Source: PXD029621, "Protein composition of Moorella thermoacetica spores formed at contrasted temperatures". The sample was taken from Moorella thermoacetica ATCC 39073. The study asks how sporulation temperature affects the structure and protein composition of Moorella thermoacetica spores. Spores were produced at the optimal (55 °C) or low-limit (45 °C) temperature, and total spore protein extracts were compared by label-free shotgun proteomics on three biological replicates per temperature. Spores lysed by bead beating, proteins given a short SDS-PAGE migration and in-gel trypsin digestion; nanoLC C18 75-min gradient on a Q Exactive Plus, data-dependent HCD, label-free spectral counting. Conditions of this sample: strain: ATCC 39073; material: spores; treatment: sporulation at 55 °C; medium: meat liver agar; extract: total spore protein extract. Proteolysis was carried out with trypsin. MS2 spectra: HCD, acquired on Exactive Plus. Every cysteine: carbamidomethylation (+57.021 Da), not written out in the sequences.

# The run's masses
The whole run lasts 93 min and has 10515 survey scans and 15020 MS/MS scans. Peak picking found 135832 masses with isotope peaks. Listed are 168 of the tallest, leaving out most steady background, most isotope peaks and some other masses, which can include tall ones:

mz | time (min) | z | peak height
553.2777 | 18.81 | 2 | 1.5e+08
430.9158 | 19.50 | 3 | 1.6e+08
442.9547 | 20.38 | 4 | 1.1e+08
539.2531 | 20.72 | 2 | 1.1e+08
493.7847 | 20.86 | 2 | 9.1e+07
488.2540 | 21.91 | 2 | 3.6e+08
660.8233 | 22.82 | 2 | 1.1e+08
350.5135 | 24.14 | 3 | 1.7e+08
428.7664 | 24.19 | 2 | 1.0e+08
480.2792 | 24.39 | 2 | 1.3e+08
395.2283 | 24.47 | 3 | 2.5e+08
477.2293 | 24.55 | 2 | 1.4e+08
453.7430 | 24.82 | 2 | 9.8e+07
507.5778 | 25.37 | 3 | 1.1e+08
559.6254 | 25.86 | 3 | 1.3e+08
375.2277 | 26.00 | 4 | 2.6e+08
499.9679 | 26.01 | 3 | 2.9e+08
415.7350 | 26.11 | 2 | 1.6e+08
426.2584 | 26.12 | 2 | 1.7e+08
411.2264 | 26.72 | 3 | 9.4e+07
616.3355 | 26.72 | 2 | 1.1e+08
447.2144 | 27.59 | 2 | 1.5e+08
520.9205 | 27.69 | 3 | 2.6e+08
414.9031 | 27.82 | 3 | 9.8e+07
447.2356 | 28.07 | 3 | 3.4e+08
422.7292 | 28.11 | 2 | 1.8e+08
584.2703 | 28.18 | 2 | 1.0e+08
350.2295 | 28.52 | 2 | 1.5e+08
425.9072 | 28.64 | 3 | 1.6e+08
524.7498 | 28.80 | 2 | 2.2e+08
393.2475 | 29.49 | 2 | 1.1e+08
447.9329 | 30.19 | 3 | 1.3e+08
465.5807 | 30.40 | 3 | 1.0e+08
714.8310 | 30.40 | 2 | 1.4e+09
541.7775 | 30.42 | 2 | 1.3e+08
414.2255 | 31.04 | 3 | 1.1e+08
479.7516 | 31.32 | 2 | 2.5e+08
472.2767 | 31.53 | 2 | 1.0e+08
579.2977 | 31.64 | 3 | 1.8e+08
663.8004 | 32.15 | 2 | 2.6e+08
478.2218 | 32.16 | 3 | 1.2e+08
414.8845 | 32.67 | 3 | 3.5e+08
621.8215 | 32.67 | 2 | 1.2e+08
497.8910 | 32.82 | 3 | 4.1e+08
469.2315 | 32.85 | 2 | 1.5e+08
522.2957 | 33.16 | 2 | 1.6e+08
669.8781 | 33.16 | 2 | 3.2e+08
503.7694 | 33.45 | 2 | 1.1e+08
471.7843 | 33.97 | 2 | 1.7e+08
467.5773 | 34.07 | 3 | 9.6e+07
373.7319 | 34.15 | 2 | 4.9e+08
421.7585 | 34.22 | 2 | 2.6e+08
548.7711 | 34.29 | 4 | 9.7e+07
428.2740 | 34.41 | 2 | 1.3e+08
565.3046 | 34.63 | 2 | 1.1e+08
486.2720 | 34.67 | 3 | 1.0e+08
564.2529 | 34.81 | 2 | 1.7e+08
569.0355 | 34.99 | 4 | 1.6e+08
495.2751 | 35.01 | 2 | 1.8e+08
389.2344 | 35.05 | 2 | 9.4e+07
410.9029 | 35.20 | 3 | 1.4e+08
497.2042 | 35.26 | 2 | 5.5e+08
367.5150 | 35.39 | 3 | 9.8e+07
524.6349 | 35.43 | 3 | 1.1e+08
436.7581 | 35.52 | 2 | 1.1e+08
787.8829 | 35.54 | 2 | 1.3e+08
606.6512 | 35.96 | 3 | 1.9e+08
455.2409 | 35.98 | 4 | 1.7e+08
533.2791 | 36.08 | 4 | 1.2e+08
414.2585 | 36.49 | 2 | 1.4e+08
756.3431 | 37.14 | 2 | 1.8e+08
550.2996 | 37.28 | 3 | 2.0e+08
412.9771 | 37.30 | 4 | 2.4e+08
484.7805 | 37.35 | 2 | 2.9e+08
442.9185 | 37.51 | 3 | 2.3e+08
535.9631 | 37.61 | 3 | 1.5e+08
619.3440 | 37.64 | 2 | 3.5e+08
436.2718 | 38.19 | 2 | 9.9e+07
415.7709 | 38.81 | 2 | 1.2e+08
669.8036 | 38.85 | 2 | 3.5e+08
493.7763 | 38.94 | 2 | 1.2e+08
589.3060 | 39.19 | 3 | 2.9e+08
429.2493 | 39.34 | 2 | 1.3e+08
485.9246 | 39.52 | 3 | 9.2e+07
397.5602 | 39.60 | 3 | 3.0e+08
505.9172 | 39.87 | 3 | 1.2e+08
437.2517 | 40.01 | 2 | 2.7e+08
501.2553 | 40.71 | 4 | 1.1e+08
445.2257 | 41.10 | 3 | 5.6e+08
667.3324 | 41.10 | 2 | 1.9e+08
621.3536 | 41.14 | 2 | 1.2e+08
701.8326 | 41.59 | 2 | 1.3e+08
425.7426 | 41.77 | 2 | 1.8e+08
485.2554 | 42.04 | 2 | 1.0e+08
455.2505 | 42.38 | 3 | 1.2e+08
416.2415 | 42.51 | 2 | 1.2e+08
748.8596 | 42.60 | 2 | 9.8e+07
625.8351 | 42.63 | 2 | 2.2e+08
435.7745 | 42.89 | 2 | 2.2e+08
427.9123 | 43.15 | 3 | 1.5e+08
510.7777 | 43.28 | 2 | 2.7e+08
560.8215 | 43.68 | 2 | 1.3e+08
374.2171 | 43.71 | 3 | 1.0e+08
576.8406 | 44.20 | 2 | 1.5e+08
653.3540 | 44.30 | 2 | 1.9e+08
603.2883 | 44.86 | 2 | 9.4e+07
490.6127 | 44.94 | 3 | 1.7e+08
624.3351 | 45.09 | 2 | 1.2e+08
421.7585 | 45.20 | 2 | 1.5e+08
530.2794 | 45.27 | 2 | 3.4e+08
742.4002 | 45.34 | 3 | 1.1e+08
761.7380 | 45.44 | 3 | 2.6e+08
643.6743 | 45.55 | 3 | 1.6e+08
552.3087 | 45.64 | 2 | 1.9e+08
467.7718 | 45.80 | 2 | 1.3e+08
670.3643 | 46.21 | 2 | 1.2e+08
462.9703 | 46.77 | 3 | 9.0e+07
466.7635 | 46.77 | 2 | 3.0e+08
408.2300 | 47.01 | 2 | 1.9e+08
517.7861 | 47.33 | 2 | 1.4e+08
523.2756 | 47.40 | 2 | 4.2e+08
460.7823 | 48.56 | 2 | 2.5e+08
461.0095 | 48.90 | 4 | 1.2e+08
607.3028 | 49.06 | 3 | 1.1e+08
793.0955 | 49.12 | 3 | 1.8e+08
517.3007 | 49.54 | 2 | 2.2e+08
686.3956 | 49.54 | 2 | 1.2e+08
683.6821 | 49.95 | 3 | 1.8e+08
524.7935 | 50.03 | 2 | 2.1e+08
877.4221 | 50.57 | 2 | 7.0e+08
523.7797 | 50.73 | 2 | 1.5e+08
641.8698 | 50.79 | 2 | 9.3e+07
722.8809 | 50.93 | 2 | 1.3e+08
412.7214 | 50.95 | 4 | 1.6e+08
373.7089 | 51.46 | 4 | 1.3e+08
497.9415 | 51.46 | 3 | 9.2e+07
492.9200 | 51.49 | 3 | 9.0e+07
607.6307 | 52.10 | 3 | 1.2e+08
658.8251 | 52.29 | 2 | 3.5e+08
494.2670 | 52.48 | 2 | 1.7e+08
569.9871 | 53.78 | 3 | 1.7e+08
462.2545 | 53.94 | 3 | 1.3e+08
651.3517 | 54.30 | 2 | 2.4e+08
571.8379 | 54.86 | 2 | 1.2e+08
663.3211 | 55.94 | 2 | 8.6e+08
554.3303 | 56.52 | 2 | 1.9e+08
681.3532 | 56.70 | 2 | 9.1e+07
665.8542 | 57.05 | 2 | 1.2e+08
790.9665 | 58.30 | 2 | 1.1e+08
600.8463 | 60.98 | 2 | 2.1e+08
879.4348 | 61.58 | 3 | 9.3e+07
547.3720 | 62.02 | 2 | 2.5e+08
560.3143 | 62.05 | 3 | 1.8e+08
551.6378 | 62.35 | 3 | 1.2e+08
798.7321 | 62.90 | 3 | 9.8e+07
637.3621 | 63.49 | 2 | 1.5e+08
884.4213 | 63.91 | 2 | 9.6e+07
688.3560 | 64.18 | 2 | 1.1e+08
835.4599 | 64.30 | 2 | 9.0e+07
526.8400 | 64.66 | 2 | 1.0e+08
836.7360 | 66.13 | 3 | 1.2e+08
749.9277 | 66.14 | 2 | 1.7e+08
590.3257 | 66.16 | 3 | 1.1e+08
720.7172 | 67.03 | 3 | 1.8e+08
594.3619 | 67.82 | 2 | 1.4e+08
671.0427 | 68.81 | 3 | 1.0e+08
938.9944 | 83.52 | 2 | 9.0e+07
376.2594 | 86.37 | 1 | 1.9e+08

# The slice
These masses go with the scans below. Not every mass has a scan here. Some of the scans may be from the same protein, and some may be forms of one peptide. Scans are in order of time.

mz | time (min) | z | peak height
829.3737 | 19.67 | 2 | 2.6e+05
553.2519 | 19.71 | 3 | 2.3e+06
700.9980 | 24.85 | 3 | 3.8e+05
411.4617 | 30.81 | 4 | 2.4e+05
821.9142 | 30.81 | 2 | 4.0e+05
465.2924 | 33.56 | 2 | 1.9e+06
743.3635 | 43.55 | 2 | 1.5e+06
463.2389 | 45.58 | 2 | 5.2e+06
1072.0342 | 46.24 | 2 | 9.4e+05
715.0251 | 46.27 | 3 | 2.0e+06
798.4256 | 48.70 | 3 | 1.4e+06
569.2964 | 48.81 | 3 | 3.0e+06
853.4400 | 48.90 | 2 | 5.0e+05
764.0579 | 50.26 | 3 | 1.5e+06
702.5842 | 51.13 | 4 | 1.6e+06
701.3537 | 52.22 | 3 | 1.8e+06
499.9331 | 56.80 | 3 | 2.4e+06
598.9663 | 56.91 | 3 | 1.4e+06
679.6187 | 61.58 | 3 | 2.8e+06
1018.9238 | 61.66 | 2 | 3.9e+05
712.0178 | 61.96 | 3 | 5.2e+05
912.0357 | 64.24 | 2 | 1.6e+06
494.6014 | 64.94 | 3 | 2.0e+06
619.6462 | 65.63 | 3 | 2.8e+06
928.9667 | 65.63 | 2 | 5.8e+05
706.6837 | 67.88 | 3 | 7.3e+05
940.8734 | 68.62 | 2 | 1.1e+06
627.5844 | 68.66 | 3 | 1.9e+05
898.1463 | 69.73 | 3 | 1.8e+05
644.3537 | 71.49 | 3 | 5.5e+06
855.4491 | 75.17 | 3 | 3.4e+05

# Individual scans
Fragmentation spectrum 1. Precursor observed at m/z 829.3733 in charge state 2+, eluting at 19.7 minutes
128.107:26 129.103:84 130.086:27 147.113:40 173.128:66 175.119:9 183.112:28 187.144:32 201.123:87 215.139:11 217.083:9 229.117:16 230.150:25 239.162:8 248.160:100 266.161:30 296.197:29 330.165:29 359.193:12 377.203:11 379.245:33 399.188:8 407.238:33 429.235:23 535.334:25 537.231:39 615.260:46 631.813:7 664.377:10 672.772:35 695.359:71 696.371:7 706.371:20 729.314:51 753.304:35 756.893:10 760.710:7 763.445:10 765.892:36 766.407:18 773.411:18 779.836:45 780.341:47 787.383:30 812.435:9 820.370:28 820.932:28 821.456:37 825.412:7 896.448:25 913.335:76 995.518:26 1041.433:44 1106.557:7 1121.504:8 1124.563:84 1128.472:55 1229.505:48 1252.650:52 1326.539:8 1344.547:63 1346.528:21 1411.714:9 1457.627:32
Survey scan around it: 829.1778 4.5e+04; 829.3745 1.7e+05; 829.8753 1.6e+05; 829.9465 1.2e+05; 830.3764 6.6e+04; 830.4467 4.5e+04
Peptide matches:
#1 VTIDTSKCSECETK - confident
Fragment matches:
y1-H2O 129.103
y1-NH3 130.086
y1 147.113
a2 173.128
b2-H2O 183.112
int(TI-CO) 187.144
b2 201.123
int(TI) 215.139
int(DT) 217.083
int(ID) 229.117
y2-H2O 230.150
y2 248.160
b3-H2O 296.197
int(TID) 330.165
y3-H2O 359.193
y3 377.203
b4 429.235
y4 537.231
y10^2 615.260
y11^2 672.772
y12^2 729.314
y6 753.304
y13^2 779.836
y13^2 13C 780.341
p-H2O^2 820.370
y7 913.335
y8 1041.433
b10 1121.504
y9 1128.472
y10 1229.505
y11-H2O 1326.539
y11 1344.547
y12 1457.627
Probable second peptide in the scan: LGVHKEVAERYETK (2+, m/z 829.95): b4 407.238, b5 535.334, b6 664.377, y5 696.371, b7 763.445, y6 825.412, y7 896.448, y8 995.518, y9 1124.563, y10 1252.650

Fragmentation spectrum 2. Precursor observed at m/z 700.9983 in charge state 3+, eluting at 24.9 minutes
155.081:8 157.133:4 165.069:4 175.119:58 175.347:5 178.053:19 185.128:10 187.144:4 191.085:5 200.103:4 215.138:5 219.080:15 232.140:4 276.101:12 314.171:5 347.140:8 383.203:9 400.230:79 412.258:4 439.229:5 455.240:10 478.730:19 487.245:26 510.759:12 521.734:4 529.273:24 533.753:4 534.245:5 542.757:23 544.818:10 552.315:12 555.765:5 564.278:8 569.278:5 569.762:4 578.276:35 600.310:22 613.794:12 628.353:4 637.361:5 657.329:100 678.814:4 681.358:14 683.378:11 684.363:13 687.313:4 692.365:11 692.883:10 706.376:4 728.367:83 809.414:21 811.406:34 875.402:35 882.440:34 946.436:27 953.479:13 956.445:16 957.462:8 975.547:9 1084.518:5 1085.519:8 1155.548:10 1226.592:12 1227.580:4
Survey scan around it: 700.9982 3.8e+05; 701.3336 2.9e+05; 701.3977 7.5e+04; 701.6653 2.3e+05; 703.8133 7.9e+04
Peptide matches:
#1 LTSHLEQM(+15.99)QAAM(+15.99)AGAEPAGR - confident
Fragment matches:
y1 175.119
a2 187.144
int(AM(+15.99)-CO) 191.085
int(QA) 200.103
b2 215.138
int(AM(+15.99)) 219.080
y2 232.140
int(QM(+15.99)) 276.101
int(M(+15.99)QA) 347.140
y4-NH3 383.203
y4 400.230
b4 439.229
b8^2 478.730
y5 529.273
b9-H2O^2 533.753
b9-NH3^2 534.245
b9^2 542.757
b5 552.315
b10-H2O^2 569.278
b10-NH3^2 569.762
b10^2 578.276
y6 600.310
b11^2 613.794
y7 657.329
b6 681.358
b12^2 687.313
y8 728.367
b7 809.414
y9-CH4SO 811.406
y9 875.402
y10-CH4SO 882.440
y10 946.436
y11-CH4SO 953.479
b8 956.445
b9 1084.518
b10 1155.548
b11 1226.592

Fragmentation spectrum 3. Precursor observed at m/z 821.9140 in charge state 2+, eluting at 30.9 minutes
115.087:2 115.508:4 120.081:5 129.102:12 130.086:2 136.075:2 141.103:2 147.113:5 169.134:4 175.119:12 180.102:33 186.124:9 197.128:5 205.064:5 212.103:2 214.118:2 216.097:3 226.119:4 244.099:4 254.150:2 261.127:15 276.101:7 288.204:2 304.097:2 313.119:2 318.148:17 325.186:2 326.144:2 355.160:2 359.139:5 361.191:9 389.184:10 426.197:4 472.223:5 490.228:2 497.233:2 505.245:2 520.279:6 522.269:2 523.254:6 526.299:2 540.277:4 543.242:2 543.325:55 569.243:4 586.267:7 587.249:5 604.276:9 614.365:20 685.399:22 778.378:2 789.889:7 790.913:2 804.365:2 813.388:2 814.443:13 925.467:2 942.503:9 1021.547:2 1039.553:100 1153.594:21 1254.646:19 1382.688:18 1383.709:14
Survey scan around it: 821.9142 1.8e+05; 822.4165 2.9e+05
Peptide matches:
#1 LM(+15.99)GATNPQEAAPGTIR - confident
Fragment matches:
y1 175.119
b2-CH4SO 197.128
int(M(+15.99)G) 205.064
int(NP) 212.103
int(TN) 216.097
int(PQ) 226.119
b3-CH4SO 254.150
b2 261.127
int(M(+15.99)GA) 276.101
y2 288.204
b3 318.148
b4-CH4SO 325.186
int(PQE) 355.160
a4 361.191
b4 389.184
int(PQEA) 426.197
b5-H2O 472.223
b5 490.228
int(PQEAA) 497.233
y10^2 520.279
y5-NH3 526.299
b6-CH4SO 540.277
y5 543.325
b6-H2O 586.267
b6-NH3 587.249
b6 604.276
y6 614.365
y7 685.399
y8 814.443
y9-NH3 925.467
y9 942.503
y10-H2O 1021.547
y10 1039.553
y11 1153.594
y12 1254.646
y14 1382.688

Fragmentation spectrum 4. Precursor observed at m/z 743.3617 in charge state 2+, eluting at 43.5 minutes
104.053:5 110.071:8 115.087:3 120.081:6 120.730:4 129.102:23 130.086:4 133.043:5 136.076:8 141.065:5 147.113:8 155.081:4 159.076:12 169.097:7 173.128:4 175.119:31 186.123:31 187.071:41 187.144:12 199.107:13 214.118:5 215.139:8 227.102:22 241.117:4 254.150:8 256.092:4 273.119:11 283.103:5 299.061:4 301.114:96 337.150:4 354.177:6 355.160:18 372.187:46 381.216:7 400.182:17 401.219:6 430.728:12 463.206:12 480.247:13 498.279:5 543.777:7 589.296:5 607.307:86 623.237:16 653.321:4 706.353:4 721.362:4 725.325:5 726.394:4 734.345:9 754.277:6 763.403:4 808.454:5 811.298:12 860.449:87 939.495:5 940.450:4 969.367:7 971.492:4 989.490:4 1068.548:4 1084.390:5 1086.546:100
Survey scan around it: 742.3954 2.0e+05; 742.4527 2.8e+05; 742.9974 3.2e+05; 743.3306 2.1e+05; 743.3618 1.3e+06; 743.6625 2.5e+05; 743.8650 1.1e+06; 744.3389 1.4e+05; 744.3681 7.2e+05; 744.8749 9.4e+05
Peptide matches:
#1 GENVPEPGVPESFK - confident
Fragment matches:
immonium F 120.081
y1-H2O 129.102
y1-NH3 130.086
y1 147.113
int(PG) 155.081
a2 159.076
int(NV-CO) 186.123
b2 187.071
int(PE-CO) 199.107
int(NV) 214.118
int(PE) 227.102
int(PGV) 254.150
a3 273.119
b3-H2O 283.103
b3 301.114
a4 372.187
y3 381.216
b4 400.182
y8^2 430.728
int(PEPGV) 480.247
y10^2 543.777
y5-H2O 589.296
y5 607.307
y7 763.403
y8 860.449
y9 989.490
y10 1086.546

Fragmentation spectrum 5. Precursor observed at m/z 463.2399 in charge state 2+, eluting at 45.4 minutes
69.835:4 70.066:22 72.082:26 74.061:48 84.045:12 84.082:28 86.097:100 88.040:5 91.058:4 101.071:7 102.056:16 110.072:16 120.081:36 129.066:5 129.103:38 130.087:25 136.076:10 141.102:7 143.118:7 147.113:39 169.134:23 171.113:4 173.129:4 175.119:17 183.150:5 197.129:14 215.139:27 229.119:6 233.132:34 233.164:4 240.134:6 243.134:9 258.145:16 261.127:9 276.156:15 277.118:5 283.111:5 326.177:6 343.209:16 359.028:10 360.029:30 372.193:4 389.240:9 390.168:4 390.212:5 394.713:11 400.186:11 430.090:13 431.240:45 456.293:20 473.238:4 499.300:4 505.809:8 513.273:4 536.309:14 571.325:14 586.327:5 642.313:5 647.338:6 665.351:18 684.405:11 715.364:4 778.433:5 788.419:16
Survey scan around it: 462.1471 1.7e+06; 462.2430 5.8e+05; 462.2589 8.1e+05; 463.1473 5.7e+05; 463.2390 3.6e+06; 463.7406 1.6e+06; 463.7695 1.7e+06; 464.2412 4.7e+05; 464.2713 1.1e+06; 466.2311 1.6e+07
Peptide matches:
#1 M(+15.99)LEFLEK - confident
Fragment matches:
immonium E-H2O 84.045
immonium K-NH3 84.082
immonium L/I 86.097
immonium E 102.056
immonium F 120.081
y1-H2O 129.103
y1-NH3 130.087
y1 147.113
b2-CH4SO 197.129
a2 233.132
y2-H2O 258.145
b2 261.127
y2 276.156
y3 389.240
b3 390.168
p-CH4SO^2 431.240
b4-CH4SO 473.238
y4 536.309
b5-CH4SO 586.327
y5-H2O 647.338
y5 665.351
b6-CH4SO 715.364
y6 778.433
Probable second peptide in the scan: EILDLPAR (2+, m/z 463.77): y1 175.119, b2 243.134, y3 343.209, y4 456.293, y5 571.325, y6 684.405

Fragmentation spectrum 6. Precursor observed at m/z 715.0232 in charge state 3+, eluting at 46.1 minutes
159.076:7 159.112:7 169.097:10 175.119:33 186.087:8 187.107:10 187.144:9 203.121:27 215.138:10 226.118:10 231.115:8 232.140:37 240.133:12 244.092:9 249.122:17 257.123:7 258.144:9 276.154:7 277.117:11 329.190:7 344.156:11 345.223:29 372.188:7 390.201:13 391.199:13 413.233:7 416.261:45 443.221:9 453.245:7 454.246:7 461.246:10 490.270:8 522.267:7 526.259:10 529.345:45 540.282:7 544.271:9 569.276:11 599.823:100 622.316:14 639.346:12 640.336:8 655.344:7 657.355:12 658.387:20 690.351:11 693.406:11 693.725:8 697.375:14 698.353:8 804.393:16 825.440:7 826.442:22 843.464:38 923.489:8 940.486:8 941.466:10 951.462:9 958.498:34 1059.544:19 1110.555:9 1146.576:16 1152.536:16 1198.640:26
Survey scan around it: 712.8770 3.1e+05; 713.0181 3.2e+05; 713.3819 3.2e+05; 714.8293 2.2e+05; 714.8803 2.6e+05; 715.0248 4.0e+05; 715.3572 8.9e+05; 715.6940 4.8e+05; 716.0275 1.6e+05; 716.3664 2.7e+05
Peptide matches:
#1 VSAGQTIADGPSTDQGELALGR - confident
Fragment matches:
int(SA) 159.076
a2 159.112
b2-H2O 169.097
y1 175.119
int(GQ) 186.087
b2 187.107
int(TI-CO) 187.144
int(TI) 215.138
y2 232.140
b3-H2O 240.133
int(DQ) 244.092
int(AGQ) 257.123
b3 258.144
int(SAGQ) 344.156
y3 345.223
y8-H2O^2 413.233
y4 416.261
b5 443.221
b6-H2O 526.259
y5 529.345
b6 544.271
y12^2 622.316
b7-H2O 639.346
b7 657.355
y6 658.387
y8-NH3 826.442
y8 843.464
y9-H2O 940.486
y9-NH3 941.466
y9 958.498
y10 1059.544
y11 1146.576

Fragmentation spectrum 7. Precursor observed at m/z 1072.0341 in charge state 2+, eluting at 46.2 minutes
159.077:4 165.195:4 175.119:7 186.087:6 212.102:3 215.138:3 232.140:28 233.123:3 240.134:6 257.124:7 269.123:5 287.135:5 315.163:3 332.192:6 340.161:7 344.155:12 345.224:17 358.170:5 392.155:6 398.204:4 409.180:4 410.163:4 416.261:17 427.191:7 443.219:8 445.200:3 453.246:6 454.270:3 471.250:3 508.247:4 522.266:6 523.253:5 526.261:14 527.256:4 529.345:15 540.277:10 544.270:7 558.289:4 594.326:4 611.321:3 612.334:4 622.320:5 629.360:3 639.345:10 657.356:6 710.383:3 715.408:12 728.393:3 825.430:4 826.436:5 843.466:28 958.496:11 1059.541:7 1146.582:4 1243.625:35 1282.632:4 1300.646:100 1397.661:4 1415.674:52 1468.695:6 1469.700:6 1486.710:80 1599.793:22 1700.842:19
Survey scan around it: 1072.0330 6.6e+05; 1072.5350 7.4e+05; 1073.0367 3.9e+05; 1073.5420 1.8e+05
Same neutral mass as scan 6, at another charge and at about the same time. Shared peaks include scan 6's y3, y4, y5, y8, y9, y10, y11 and y12^2.
Peptide matches:
#1 VSAGQTIADGPSTDQGELALGR - confident
Fragment matches:
int(SA) 159.077
y1 175.119
int(GQ) 186.087
int(TI) 215.138
y2 232.140
b3-H2O 240.134
int(AGQ) 257.124
int(GQT-H2O) 269.123
int(GQT) 287.135
b4 315.163
int(SAGQ) 344.155
y3 345.224
int(AGQT) 358.170
y4 416.261
b6-H2O 526.261
y5 529.345
b6 544.270
y12^2 622.320
a7 629.360
b7-H2O 639.345
b7 657.356
b8-H2O 710.383
y7 715.408
b8 728.393
y8-NH3 826.436
y8 843.466
y9 958.496
y10 1059.541
y11 1146.582
y12 1243.625
y13-H2O 1282.632
y13 1300.646
y14-H2O 1397.661
y14 1415.674
y15-H2O 1468.695
y15-H2O 13C 1469.700
y15 1486.710
y16 1599.793
y17 1700.842

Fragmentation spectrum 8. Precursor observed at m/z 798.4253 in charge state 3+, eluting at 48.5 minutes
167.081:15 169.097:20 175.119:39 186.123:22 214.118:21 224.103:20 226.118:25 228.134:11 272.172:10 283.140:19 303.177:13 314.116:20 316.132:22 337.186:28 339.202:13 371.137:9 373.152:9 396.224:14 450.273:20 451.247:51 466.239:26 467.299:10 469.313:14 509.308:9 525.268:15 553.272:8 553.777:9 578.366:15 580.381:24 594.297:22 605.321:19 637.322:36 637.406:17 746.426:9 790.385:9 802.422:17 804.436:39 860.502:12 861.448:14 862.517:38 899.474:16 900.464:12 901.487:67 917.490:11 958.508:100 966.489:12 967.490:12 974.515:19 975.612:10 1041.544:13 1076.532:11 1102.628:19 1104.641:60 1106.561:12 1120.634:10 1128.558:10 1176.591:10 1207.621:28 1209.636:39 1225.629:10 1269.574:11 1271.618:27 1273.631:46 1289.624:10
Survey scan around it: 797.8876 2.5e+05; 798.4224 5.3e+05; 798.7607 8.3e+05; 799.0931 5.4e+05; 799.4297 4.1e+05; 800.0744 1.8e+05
Peptide matches:
#1 GM(+15.99)LQLKDGVPSVAYLSADEVKR selected as M+1 - unlikely
#2 IKDTNSPYILAALERNGYQAR - unlikely
Another sequence also explains some of the peaks.
Fragment matches (top candidate):
y1 175.119
b7 802.422
y7 804.436
y8-NH3 900.464
y8 917.490
b9 958.508

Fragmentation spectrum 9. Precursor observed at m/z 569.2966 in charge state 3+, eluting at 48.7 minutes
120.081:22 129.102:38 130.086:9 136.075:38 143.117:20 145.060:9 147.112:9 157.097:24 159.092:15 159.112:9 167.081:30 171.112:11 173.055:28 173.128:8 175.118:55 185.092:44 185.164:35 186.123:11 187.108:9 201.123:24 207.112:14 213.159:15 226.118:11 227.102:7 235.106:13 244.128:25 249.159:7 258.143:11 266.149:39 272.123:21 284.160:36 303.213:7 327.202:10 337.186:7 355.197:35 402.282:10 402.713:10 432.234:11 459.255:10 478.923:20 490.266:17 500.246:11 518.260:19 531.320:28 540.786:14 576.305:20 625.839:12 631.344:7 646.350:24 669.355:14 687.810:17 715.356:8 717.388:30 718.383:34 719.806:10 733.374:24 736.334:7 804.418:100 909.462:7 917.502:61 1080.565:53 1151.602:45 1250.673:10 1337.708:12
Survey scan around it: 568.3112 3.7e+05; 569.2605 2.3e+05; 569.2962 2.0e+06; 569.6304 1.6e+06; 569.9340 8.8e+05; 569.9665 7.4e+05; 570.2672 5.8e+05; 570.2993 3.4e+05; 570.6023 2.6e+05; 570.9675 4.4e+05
Peptide matches:
#1 DGVPSVAYLSADEVKR - confident
Fragment matches:
int(GV-CO) 129.102
immonium Y 136.075
int(VA-CO) 143.117
a2 145.060
int(GV) 157.097
int(SV-CO) 159.112
int(PS-H2O) 167.081
int(VA) 171.112
b2 173.055
int(LS-CO) 173.128
y1 175.118
int(PS) 185.092
int(SV) 187.108
int(LS) 201.123
int(AY-CO) 207.112
int(AY) 235.106
a3 244.128
int(SVA) 258.143
int(VPS-H2O) 266.149
b3 272.123
int(VPS) 284.160
y2 303.213
int(PSVA) 355.197
y3 402.282
y7^2 402.713
y8^2 459.255
y13^3 478.923
int(PSVAY) 518.260
y4 531.320
y9^2 540.786
y10^2 576.305
y11^2 625.839
int(PSVAYL) 631.344
y5 646.350
y12^2 669.355
y6 717.388
y7 804.418
y8 917.502
y9 1080.565
y10 1151.602
y11 1250.673
y12 1337.708

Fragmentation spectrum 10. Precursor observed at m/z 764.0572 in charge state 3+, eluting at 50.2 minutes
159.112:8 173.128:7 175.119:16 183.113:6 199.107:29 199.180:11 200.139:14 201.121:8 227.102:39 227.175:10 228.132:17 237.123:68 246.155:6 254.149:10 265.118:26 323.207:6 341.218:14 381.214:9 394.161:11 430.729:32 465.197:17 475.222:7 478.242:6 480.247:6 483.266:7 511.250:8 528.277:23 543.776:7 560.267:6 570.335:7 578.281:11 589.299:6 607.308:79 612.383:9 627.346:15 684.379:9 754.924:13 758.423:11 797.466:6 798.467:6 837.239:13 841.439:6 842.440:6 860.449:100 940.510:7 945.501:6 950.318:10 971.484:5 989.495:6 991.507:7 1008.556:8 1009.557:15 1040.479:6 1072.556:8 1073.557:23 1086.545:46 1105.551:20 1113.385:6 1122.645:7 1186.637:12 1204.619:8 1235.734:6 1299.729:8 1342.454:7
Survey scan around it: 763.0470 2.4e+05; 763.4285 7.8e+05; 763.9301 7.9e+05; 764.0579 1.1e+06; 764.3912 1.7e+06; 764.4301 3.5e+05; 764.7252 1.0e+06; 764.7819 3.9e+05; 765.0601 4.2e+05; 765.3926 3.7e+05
Against scan 4, the neutral mass is about 804.44 Da heavier. Recurring here: scan 4's y3, y5, y8, y8^2, y9, y10 and y10^2. Shifted by that mass: that scan's b2 to 991.507 (b9 here), b3 to 1105.551 (b10 here), b4 to 1204.619 (b11 here).
Peptide matches:
#1 TYEAIVKGENVPEPGVPESFK - confident
Fragment matches:
int(PE-CO) 199.107
int(PE) 227.102
a2 237.123
int(PGV) 254.149
b2 265.118
y3 381.214
b3 394.161
y8^2 430.729
b4 465.197
int(PEPGV) 480.247
y10^2 543.776
b5-H2O 560.267
b5 578.281
y5-H2O 589.299
y5 607.308
y8 860.449
y9-H2O 971.484
y9 989.495
b9 991.507
y10 1086.545
b10 1105.551
b11 1204.619

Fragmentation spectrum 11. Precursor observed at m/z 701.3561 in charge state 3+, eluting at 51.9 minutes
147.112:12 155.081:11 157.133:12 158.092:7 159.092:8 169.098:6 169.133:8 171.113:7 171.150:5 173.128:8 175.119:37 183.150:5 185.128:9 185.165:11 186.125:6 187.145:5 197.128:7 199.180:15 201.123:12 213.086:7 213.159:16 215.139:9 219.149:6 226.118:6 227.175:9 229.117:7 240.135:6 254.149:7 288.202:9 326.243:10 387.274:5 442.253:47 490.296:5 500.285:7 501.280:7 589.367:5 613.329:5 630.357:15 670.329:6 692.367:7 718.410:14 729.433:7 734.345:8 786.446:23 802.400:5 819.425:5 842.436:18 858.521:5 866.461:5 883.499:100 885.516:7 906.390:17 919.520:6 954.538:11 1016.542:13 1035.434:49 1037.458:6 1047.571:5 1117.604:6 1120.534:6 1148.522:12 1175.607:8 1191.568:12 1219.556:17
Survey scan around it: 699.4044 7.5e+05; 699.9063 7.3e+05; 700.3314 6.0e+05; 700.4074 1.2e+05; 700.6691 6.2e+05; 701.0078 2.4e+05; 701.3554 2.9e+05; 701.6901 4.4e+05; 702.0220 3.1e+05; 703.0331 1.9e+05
Peptide matches:
#1 VFSREN(+0.98)GDELAPGVNELVR - probable
Fragment matches:
int(PG) 155.081
int(LA-CO) 157.133
y1-NH3 158.092
int(AP) 169.098
y1 175.119
int(LA) 185.128
int(LV-CO) 185.165
int(LV) 213.159
a2 219.149
int(APG) 226.118
int(PGV) 254.149
y3 387.274
y8^2 442.253
y5-NH3 613.329
y5 630.357
y6 729.433
b6 734.345
y7 786.446
y8 883.499
b8 906.390
y9 954.538
b9 1035.434
b10 1148.522
a11 1191.568
b11 1219.556

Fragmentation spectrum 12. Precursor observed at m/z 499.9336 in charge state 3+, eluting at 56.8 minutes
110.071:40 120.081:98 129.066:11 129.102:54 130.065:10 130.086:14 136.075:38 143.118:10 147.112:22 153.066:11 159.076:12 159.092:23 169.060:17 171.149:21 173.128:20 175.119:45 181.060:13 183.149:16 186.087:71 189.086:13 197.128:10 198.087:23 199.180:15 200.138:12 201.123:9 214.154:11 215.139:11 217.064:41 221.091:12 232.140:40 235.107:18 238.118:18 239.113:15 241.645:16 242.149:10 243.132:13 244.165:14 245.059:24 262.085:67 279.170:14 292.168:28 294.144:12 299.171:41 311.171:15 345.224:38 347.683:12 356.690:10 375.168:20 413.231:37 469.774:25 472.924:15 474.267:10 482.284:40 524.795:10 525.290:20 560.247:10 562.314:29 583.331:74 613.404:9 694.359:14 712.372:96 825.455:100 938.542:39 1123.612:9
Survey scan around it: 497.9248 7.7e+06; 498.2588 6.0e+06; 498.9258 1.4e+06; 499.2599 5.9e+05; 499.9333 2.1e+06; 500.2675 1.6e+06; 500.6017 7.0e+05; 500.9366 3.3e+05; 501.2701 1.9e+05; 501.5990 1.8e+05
Peptide matches:
#1 M(+15.99)NLGQILETHLGR - confident
Fragment matches:
immonium H 110.071
y1 175.119
int(GQ) 186.087
b2-CH4SO 198.087
int(QI-CO) 214.154
int(LE-CO) 215.139
y2 232.140
int(TH) 239.113
y4^2 241.645
int(QI) 242.149
int(LE) 243.132
b2-NH3 245.059
b2 262.085
y5^2 292.168
int(LGQ) 299.171
b3-CH4SO 311.171
y3 345.224
y6-H2O^2 347.683
y6^2 356.690
b3 375.168
y7^2 413.231
y8^2 469.774
y4 482.284
y9-H2O^2 524.795
y9-NH3^2 525.290
b5 560.247
y10^2 562.314
y5 583.331
y6-H2O 694.359
y6 712.372
y7 825.455
y8 938.542
y10 1123.612

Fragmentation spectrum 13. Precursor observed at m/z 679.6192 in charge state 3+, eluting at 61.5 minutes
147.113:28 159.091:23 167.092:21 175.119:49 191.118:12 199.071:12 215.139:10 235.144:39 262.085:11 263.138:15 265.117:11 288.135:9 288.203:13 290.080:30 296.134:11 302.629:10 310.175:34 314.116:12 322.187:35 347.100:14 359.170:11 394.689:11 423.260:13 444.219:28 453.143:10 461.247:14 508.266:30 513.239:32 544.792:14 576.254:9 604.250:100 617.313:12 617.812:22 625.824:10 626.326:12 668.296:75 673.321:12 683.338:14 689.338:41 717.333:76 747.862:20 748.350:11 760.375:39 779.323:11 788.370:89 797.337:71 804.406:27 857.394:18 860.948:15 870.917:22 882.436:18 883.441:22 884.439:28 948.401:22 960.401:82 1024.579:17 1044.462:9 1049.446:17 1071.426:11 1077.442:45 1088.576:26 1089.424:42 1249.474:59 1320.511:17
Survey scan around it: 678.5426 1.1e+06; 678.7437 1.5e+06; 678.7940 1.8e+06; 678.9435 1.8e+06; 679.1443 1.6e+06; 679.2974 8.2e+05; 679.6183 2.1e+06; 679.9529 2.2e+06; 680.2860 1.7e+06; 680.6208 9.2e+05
Peptide matches:
#1 RGTECLACEYECWFR - confident
Fragment matches:
immonium W 159.091
y1 175.119
int(EC-CO) 262.085
int(EC) 290.080
b5^2 302.629
y2 322.187
b6^2 359.170
b7^2 394.689
b4 444.219
int(CEY) 453.143
y3 508.266
a5 576.254
b5 604.250
y4 668.296
a6 689.338
b6 717.333
a7 760.375
y5-H2O 779.323
b7 788.370
y5 797.337
b8 948.401
y6 960.401
a9 1049.446
y7-H2O 1071.426
b9 1077.442
y8 1249.474
y9 1320.511

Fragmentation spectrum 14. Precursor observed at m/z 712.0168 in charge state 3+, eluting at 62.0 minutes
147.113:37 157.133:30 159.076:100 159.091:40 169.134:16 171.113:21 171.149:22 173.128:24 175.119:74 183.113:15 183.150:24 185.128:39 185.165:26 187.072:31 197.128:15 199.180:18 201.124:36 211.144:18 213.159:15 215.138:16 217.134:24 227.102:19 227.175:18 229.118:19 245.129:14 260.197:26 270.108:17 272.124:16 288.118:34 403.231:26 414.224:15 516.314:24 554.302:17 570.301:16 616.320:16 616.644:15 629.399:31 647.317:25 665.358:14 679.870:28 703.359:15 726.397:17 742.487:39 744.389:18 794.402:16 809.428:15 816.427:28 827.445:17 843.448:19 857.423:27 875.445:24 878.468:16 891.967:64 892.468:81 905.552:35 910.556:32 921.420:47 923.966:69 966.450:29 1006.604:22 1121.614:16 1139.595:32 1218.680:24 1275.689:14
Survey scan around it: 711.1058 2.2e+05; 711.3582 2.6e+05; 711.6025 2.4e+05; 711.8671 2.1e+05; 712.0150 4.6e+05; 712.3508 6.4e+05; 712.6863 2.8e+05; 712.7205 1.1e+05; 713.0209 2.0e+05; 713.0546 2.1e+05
Peptide matches:
#1 TGEPFDRPITVGYM(+15.99)YMLK - likely
#2 TGEPFDRPITVGYMYM(+15.99)LK - unlikely
The fragments leave the site open.
Fragment matches (top candidate):
y1 147.113
b2 159.076
y2 260.197
b3-H2O 270.108
b3 288.118
y4 554.302
int(PFDRPI) 726.397
y12^2 744.389
y7-CH4SO 857.423
y14^2 875.445
y15-CH4SO^2 891.967
y15-CH4SO^2 13C 892.468
y7 921.420
y15^2 923.966

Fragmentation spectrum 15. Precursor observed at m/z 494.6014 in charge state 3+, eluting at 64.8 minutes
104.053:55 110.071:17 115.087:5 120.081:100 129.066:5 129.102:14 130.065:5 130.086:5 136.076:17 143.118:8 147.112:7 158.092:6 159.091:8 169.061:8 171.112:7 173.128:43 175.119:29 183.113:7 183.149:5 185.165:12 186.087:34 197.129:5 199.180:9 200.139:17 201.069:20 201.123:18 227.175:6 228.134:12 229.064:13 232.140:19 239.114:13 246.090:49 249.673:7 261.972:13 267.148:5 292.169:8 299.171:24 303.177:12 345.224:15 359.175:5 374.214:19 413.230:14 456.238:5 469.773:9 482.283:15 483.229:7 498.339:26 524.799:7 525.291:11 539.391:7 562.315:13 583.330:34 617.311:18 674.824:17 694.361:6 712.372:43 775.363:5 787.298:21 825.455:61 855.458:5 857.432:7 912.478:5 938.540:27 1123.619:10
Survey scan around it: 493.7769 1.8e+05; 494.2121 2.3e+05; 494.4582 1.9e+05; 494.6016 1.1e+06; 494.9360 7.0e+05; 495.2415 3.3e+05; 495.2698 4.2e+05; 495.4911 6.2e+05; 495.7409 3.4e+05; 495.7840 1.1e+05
Compared with scan 12, the neutral mass is about 16.00 Da lighter. Shared peaks include that scan's y5^2, y6, y7, y7^2, y8, y8^2, y10 and y10^2. Moved by the same mass: scan 12's b2 to 246.090, b3 to 359.175.
Peptide matches:
#1 MNLGQILETHLGR - confident
Fragment matches:
immonium M 104.053
immonium H 110.071
int(LG-CO) 143.118
y1-NH3 158.092
int(LG) 171.112
y1 175.119
int(GQ) 186.087
int(IL-CO) 199.180
int(NL-CO) 200.139
int(IL) 227.175
int(NL) 228.134
b2-NH3 229.064
y2 232.140
int(TH) 239.114
b2 246.090
y5^2 292.169
int(LGQ) 299.171
y3 345.224
b3 359.175
y7^2 413.230
y8^2 469.773
y4 482.283
y9-H2O^2 524.799
y9-NH3^2 525.291
y10^2 562.315
y5 583.330
y6-H2O 694.361
y6 712.372
y7 825.455
y8 938.540
y10 1123.619

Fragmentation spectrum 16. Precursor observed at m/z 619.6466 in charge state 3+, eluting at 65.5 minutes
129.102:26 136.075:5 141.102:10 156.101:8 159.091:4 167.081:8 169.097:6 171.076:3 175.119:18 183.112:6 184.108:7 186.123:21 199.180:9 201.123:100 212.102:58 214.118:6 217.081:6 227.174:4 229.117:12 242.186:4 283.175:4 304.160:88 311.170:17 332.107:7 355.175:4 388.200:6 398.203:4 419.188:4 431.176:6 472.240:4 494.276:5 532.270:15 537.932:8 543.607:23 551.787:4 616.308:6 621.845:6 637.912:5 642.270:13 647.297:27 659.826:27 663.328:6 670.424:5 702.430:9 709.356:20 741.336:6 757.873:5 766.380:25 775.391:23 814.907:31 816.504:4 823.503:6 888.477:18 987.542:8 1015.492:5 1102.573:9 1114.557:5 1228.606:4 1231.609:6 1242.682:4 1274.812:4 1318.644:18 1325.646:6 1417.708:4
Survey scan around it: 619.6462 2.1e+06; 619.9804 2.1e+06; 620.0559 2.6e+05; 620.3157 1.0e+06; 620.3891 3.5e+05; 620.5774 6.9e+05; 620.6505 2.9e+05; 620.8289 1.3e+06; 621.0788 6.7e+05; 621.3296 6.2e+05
Peptide matches:
#1 DIPNVSEDVLKDLDER - confident
Fragment matches:
y1 175.119
int(PN-CO) 184.108
int(NV-CO) 186.123
a2 201.123
int(PN) 212.102
int(NV) 214.118
int(SE) 217.081
b2 229.117
int(LK) 242.186
y2 304.160
int(PNV) 311.170
int(SED) 332.107
y6^2 388.200
int(PNVS) 398.203
y3 419.188
int(VSED) 431.176
int(KDLD) 472.240
y8^2 494.276
y4 532.270
y14^3 543.607
y9^2 551.787
y10^2 616.308
int(PNVSED) 642.270
y5 647.297
y11^2 659.826
b12^2 663.328
y12^2 709.356
y13-NH3^2 757.873
y13^2 766.380
y6 775.391
y14^2 814.907
y7 888.477
y8 987.542
y9 1102.573
y10 1231.609
y11 1318.644
b12 1325.646
y12 1417.708

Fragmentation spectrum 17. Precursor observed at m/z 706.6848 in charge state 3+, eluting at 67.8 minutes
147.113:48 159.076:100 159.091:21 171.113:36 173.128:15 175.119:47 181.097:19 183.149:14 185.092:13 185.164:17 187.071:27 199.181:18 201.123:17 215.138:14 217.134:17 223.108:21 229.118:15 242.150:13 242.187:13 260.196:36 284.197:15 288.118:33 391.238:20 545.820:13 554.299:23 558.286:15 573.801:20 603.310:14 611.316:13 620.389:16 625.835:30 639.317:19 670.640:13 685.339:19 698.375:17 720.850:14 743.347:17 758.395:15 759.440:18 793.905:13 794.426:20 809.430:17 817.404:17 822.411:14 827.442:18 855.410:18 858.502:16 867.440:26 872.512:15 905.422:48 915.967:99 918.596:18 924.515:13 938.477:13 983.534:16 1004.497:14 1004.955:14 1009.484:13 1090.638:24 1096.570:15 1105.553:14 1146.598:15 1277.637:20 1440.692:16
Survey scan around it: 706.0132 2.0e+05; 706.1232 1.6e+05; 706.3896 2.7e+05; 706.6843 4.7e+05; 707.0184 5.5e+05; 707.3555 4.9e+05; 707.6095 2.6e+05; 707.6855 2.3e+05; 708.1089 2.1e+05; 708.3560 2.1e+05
Peptide matches:
#1 TGEPFDRPITVGYMYMLK - confident
Fragment matches:
y1 147.113
b2 159.076
y2-H2O 242.187
y2 260.196
b3 288.118
y3 391.238
y4 554.299
y5 685.339
y13^2 793.905
b15-H2O^2 855.410
y14^2 867.440
y7 905.422
y15^2 915.967
y8 1004.497

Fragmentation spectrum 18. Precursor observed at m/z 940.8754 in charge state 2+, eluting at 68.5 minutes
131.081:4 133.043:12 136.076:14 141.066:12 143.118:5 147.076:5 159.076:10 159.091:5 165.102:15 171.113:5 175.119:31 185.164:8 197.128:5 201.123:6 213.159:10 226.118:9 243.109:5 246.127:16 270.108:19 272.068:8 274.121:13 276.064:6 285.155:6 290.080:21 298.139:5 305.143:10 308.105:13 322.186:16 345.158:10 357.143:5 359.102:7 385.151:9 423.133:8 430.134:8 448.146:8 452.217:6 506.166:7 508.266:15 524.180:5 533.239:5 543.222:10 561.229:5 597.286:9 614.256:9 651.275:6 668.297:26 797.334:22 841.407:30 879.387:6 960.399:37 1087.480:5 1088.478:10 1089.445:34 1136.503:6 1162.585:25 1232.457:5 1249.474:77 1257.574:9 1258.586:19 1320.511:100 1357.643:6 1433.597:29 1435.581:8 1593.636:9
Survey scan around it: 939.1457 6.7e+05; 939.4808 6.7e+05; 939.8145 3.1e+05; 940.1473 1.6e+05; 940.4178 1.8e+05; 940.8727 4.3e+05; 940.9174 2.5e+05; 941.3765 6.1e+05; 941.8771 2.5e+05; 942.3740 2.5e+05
Compared with scan 13, the neutral mass is about 156.10 Da lighter. Recurring here: scan 13's y1, y2, y3, y4, y5, y6, y8 and y9. Shifted by that mass: scan 13's b5 to 448.146 (b4 here), b6 to 561.229 (b5 here).
Peptide matches:
#1 GTECLACEYECWFR - confident
Fragment matches:
a2 131.081
immonium C(cam) 133.043
immonium Y 136.076
b2-H2O 141.066
b2 159.076
immonium W 159.091
y1 175.119
int(CL-CO) 246.127
b3-H2O 270.108
int(EC-H2O) 272.068
int(CL) 274.121
int(EC) 290.080
y2 322.186
int(CLA) 345.158
b4-H2O 430.134
b4 448.146
y3 508.266
int(ACEY) 524.180
a5 533.239
b5-H2O 543.222
b5 561.229
b6-H2O 614.256
y4-NH3 651.275
y4 668.297
y5 797.334
y6 960.399
y7 1089.445
y8-NH3 1232.457
y8 1249.474
y9 1320.511
y10 1433.597
y11 1593.636

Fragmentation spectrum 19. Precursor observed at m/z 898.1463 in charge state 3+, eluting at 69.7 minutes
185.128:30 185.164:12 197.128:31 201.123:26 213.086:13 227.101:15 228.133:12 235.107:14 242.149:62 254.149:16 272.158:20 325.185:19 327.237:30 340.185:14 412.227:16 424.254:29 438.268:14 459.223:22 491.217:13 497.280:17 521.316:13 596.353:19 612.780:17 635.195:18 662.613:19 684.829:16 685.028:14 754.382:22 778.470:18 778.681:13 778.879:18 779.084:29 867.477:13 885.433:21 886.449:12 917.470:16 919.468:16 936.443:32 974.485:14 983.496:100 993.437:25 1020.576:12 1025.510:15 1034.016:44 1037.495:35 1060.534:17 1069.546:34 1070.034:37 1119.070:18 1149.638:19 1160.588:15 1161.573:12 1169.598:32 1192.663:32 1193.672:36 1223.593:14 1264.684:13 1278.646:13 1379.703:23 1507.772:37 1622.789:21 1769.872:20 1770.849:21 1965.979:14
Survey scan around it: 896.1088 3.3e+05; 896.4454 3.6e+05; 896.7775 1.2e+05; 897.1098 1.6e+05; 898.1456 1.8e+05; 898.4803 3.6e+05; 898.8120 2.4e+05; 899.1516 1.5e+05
Peptide matches:
#1 ALGITVATPVFDGATEEEIKEAFRK - confident
Fragment matches:
b2 185.128
int(PV) 197.128
int(TV) 201.123
b3 242.149
int(GIT-H2O) 254.149
int(GIT) 272.158
b5-H2O 438.268
int(PVFD) 459.223
y4 521.316
y13^2 754.382
y15^2 885.433
y17-H2O^2 974.485
y17^2 983.496
y8 1020.576
y18-NH3^2 1025.510
y18^2 1034.016
y19-H2O^2 1060.534
y19^2 1069.546
y20^2 1119.070
y9 1149.638
y21-H2O^2 1160.588
y21^2 1169.598
y10 1278.646
y11 1379.703
y13 1507.772
y14 1622.789
y15 1769.872
y17 1965.979

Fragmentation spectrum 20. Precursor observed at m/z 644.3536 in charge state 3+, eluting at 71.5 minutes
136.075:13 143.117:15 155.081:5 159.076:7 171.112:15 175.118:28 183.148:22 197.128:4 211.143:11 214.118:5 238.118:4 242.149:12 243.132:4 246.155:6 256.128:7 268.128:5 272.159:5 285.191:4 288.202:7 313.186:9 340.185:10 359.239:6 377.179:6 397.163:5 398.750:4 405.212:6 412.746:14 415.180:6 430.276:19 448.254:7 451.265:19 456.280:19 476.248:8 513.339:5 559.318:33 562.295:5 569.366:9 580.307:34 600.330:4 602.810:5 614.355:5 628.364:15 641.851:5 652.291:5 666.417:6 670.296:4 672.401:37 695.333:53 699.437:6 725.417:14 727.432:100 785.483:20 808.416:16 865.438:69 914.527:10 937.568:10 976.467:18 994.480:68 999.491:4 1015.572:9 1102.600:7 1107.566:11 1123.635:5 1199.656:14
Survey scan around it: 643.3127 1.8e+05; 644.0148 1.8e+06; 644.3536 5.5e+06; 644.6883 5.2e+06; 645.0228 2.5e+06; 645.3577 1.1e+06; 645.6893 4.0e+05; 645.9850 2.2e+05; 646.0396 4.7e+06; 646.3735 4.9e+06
Peptide matches:
#1 SAIKIDVPIEGLDEYLR - confident
Fragment matches:
immonium Y 136.075
int(GL-CO) 143.117
b2 159.076
int(GL) 171.112
y1 175.118
int(PI-CO) 183.148
int(VP) 197.128
int(PI) 211.143
int(IE) 243.132
b3 272.159
y2 288.202
int(PIE) 340.185
b8^2 412.746
int(EGLD) 415.180
y3 451.265
int(KIDV) 456.280
b5 513.339
y4-H2O 562.295
y4 580.307
y10^2 602.810
b6 628.364
y5 695.333
a7 699.437
b7 727.432
y6 808.416
y7 865.438
b9 937.568
y8-H2O 976.467
y8 994.480
y9 1107.566
b11 1123.635

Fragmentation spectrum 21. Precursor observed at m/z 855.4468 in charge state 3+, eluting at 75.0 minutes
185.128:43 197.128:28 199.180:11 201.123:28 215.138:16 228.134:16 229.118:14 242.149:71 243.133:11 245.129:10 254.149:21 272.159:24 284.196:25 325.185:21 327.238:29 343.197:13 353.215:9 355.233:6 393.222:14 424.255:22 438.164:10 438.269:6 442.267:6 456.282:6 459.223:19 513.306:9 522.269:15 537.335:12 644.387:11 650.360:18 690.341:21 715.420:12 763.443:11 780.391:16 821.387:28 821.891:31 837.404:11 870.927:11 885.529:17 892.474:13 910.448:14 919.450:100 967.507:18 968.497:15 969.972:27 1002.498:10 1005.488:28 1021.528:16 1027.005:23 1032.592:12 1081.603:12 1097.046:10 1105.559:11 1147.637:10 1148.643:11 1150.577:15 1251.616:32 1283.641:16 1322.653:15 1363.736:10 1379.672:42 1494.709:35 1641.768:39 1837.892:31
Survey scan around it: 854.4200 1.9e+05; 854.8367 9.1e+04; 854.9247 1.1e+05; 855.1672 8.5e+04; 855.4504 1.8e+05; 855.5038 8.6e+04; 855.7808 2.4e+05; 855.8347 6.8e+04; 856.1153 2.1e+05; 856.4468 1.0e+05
Compared with scan 19, the neutral mass is about 128.10 Da lighter. Shared peaks include that scan's b2 and b3. Shifted by that mass, divided by the ion's charge: scan 19's y4 to 393.222 (y3 here), y9 to 1021.528 (y8 here), y11 to 1251.616 (y10 here), y13 to 1379.672 (y12 here), y13^2 to 690.341 (y12^2 here).
Peptide matches:
#1 ALGITVATPVFDGATEEEIKEAFR - confident
Fragment matches:
b2 185.128
int(PV) 197.128
int(TV) 201.123
int(IT) 215.138
b3 242.149
int(EI) 243.133
int(GIT-H2O) 254.149
int(GIT) 272.159
int(LGI) 284.196
a4 327.238
b4 355.233
y3 393.222
b5-H2O 438.269
int(IKEA) 442.267
b5 456.282
int(PVFD) 459.223
y4 522.269
b6-H2O 537.335
y5 650.360
y12^2 690.341
y6 763.443
y14^2 821.387
y14^2 13C 821.891
y15^2 870.927
y16-H2O^2 910.448
y16^2 919.450
y17^2 969.972
y18^2 1005.488
y8 1021.528
y20-NH3^2 1097.046
y20^2 1105.559
y9 1150.577
y10 1251.616
y11 1322.653
y12 1379.672
y13 1494.709
y14 1641.768
y16 1837.892

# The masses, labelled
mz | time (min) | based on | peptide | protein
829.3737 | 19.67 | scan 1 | VTIDTSKCSECETK | 4Fe-4S ferredoxin-type domain-containing protein (Q2RLF7)
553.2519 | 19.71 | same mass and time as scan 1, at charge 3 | VTIDTSKCSECETK | 4Fe-4S ferredoxin-type domain-containing protein (Q2RLF7)
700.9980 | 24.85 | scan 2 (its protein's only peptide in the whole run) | LTSHLEQM(+15.99)QAAM(+15.99)AGAEPAGR | YicC family protein (Q2RK32) (rests on one peptide)
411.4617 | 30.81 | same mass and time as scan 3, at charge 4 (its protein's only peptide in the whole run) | LM(+15.99)GATNPQEAAPGTIR | ndk (rests on one peptide)
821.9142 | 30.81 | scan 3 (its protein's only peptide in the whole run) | LM(+15.99)GATNPQEAAPGTIR | ndk (rests on one peptide)
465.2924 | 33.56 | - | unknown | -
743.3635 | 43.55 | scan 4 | GENVPEPGVPESFK | rpoB
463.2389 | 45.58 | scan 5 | M(+15.99)LEFLEK | 4Fe-4S ferredoxin-type domain-containing protein (Q2RLF7)
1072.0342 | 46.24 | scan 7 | VSAGQTIADGPSTDQGELALGR | rpoB
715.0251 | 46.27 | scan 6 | VSAGQTIADGPSTDQGELALGR | rpoB
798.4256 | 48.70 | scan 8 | GM(+15.99)LQLKDGVPSVAYLSADEVKR selected as M+1 (only a guess) | 4Fe-4S ferredoxin-type domain-containing protein (Q2RLF7), if the peptide is right
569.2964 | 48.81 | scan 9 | DGVPSVAYLSADEVKR | 4Fe-4S ferredoxin-type domain-containing protein (Q2RLF7)
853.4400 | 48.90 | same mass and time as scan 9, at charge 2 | DGVPSVAYLSADEVKR | 4Fe-4S ferredoxin-type domain-containing protein (Q2RLF7)
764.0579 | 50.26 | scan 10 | TYEAIVKGENVPEPGVPESFK | rpoB
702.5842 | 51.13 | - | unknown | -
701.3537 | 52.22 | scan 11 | VFSREN(+0.98)GDELAPGVNELVR | rpoB
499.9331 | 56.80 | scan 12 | M(+15.99)NLGQILETHLGR | rpoB
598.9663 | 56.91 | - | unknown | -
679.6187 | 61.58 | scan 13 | RGTECLACEYECWFR | 4Fe-4S ferredoxin-type domain-containing protein (Q2RLF7)
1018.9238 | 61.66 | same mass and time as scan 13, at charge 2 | RGTECLACEYECWFR | 4Fe-4S ferredoxin-type domain-containing protein (Q2RLF7)
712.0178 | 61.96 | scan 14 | TGEPFDRPITVGYM(+15.99)YMLK (site uncertain) | rpoB
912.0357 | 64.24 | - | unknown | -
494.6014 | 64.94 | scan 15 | MNLGQILETHLGR | rpoB
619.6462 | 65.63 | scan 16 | DIPNVSEDVLKDLDER | rpoB
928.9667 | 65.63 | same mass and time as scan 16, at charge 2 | DIPNVSEDVLKDLDER | rpoB
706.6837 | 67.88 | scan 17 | TGEPFDRPITVGYMYMLK | rpoB
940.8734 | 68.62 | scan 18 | GTECLACEYECWFR | 4Fe-4S ferredoxin-type domain-containing protein (Q2RLF7)
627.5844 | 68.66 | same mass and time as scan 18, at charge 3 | GTECLACEYECWFR | 4Fe-4S ferredoxin-type domain-containing protein (Q2RLF7)
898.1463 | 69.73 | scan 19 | ALGITVATPVFDGATEEEIKEAFRK | rpoB
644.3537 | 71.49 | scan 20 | SAIKIDVPIEGLDEYLR | 4Fe-4S ferredoxin-type domain-containing protein (Q2RLF7)
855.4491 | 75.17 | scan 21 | ALGITVATPVFDGATEEEIKEAFR | rpoB

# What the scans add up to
- Scans 1, 5, 9, 13, 18 and 20: 6 peptides of 4Fe-4S ferredoxin-type domain-containing protein (Moth_0398, Q2RLF7). These scans cover residues 1-7, 11-24, 42-72 and 75-91 of its 96 residues. Scan 8 may belong here too.
- Scans 4, 6, 7, 10, 11, 12, 14, 15, 16, 17, 19 and 21: 9 peptides of DNA-directed RNA polymerase subunit beta (rpoB, Q2RFN9). These scans cover residues 648-669, 724-739, 804-822, 878-890, 894-918, 934-951 and 1021-1041 of its 1141 residues.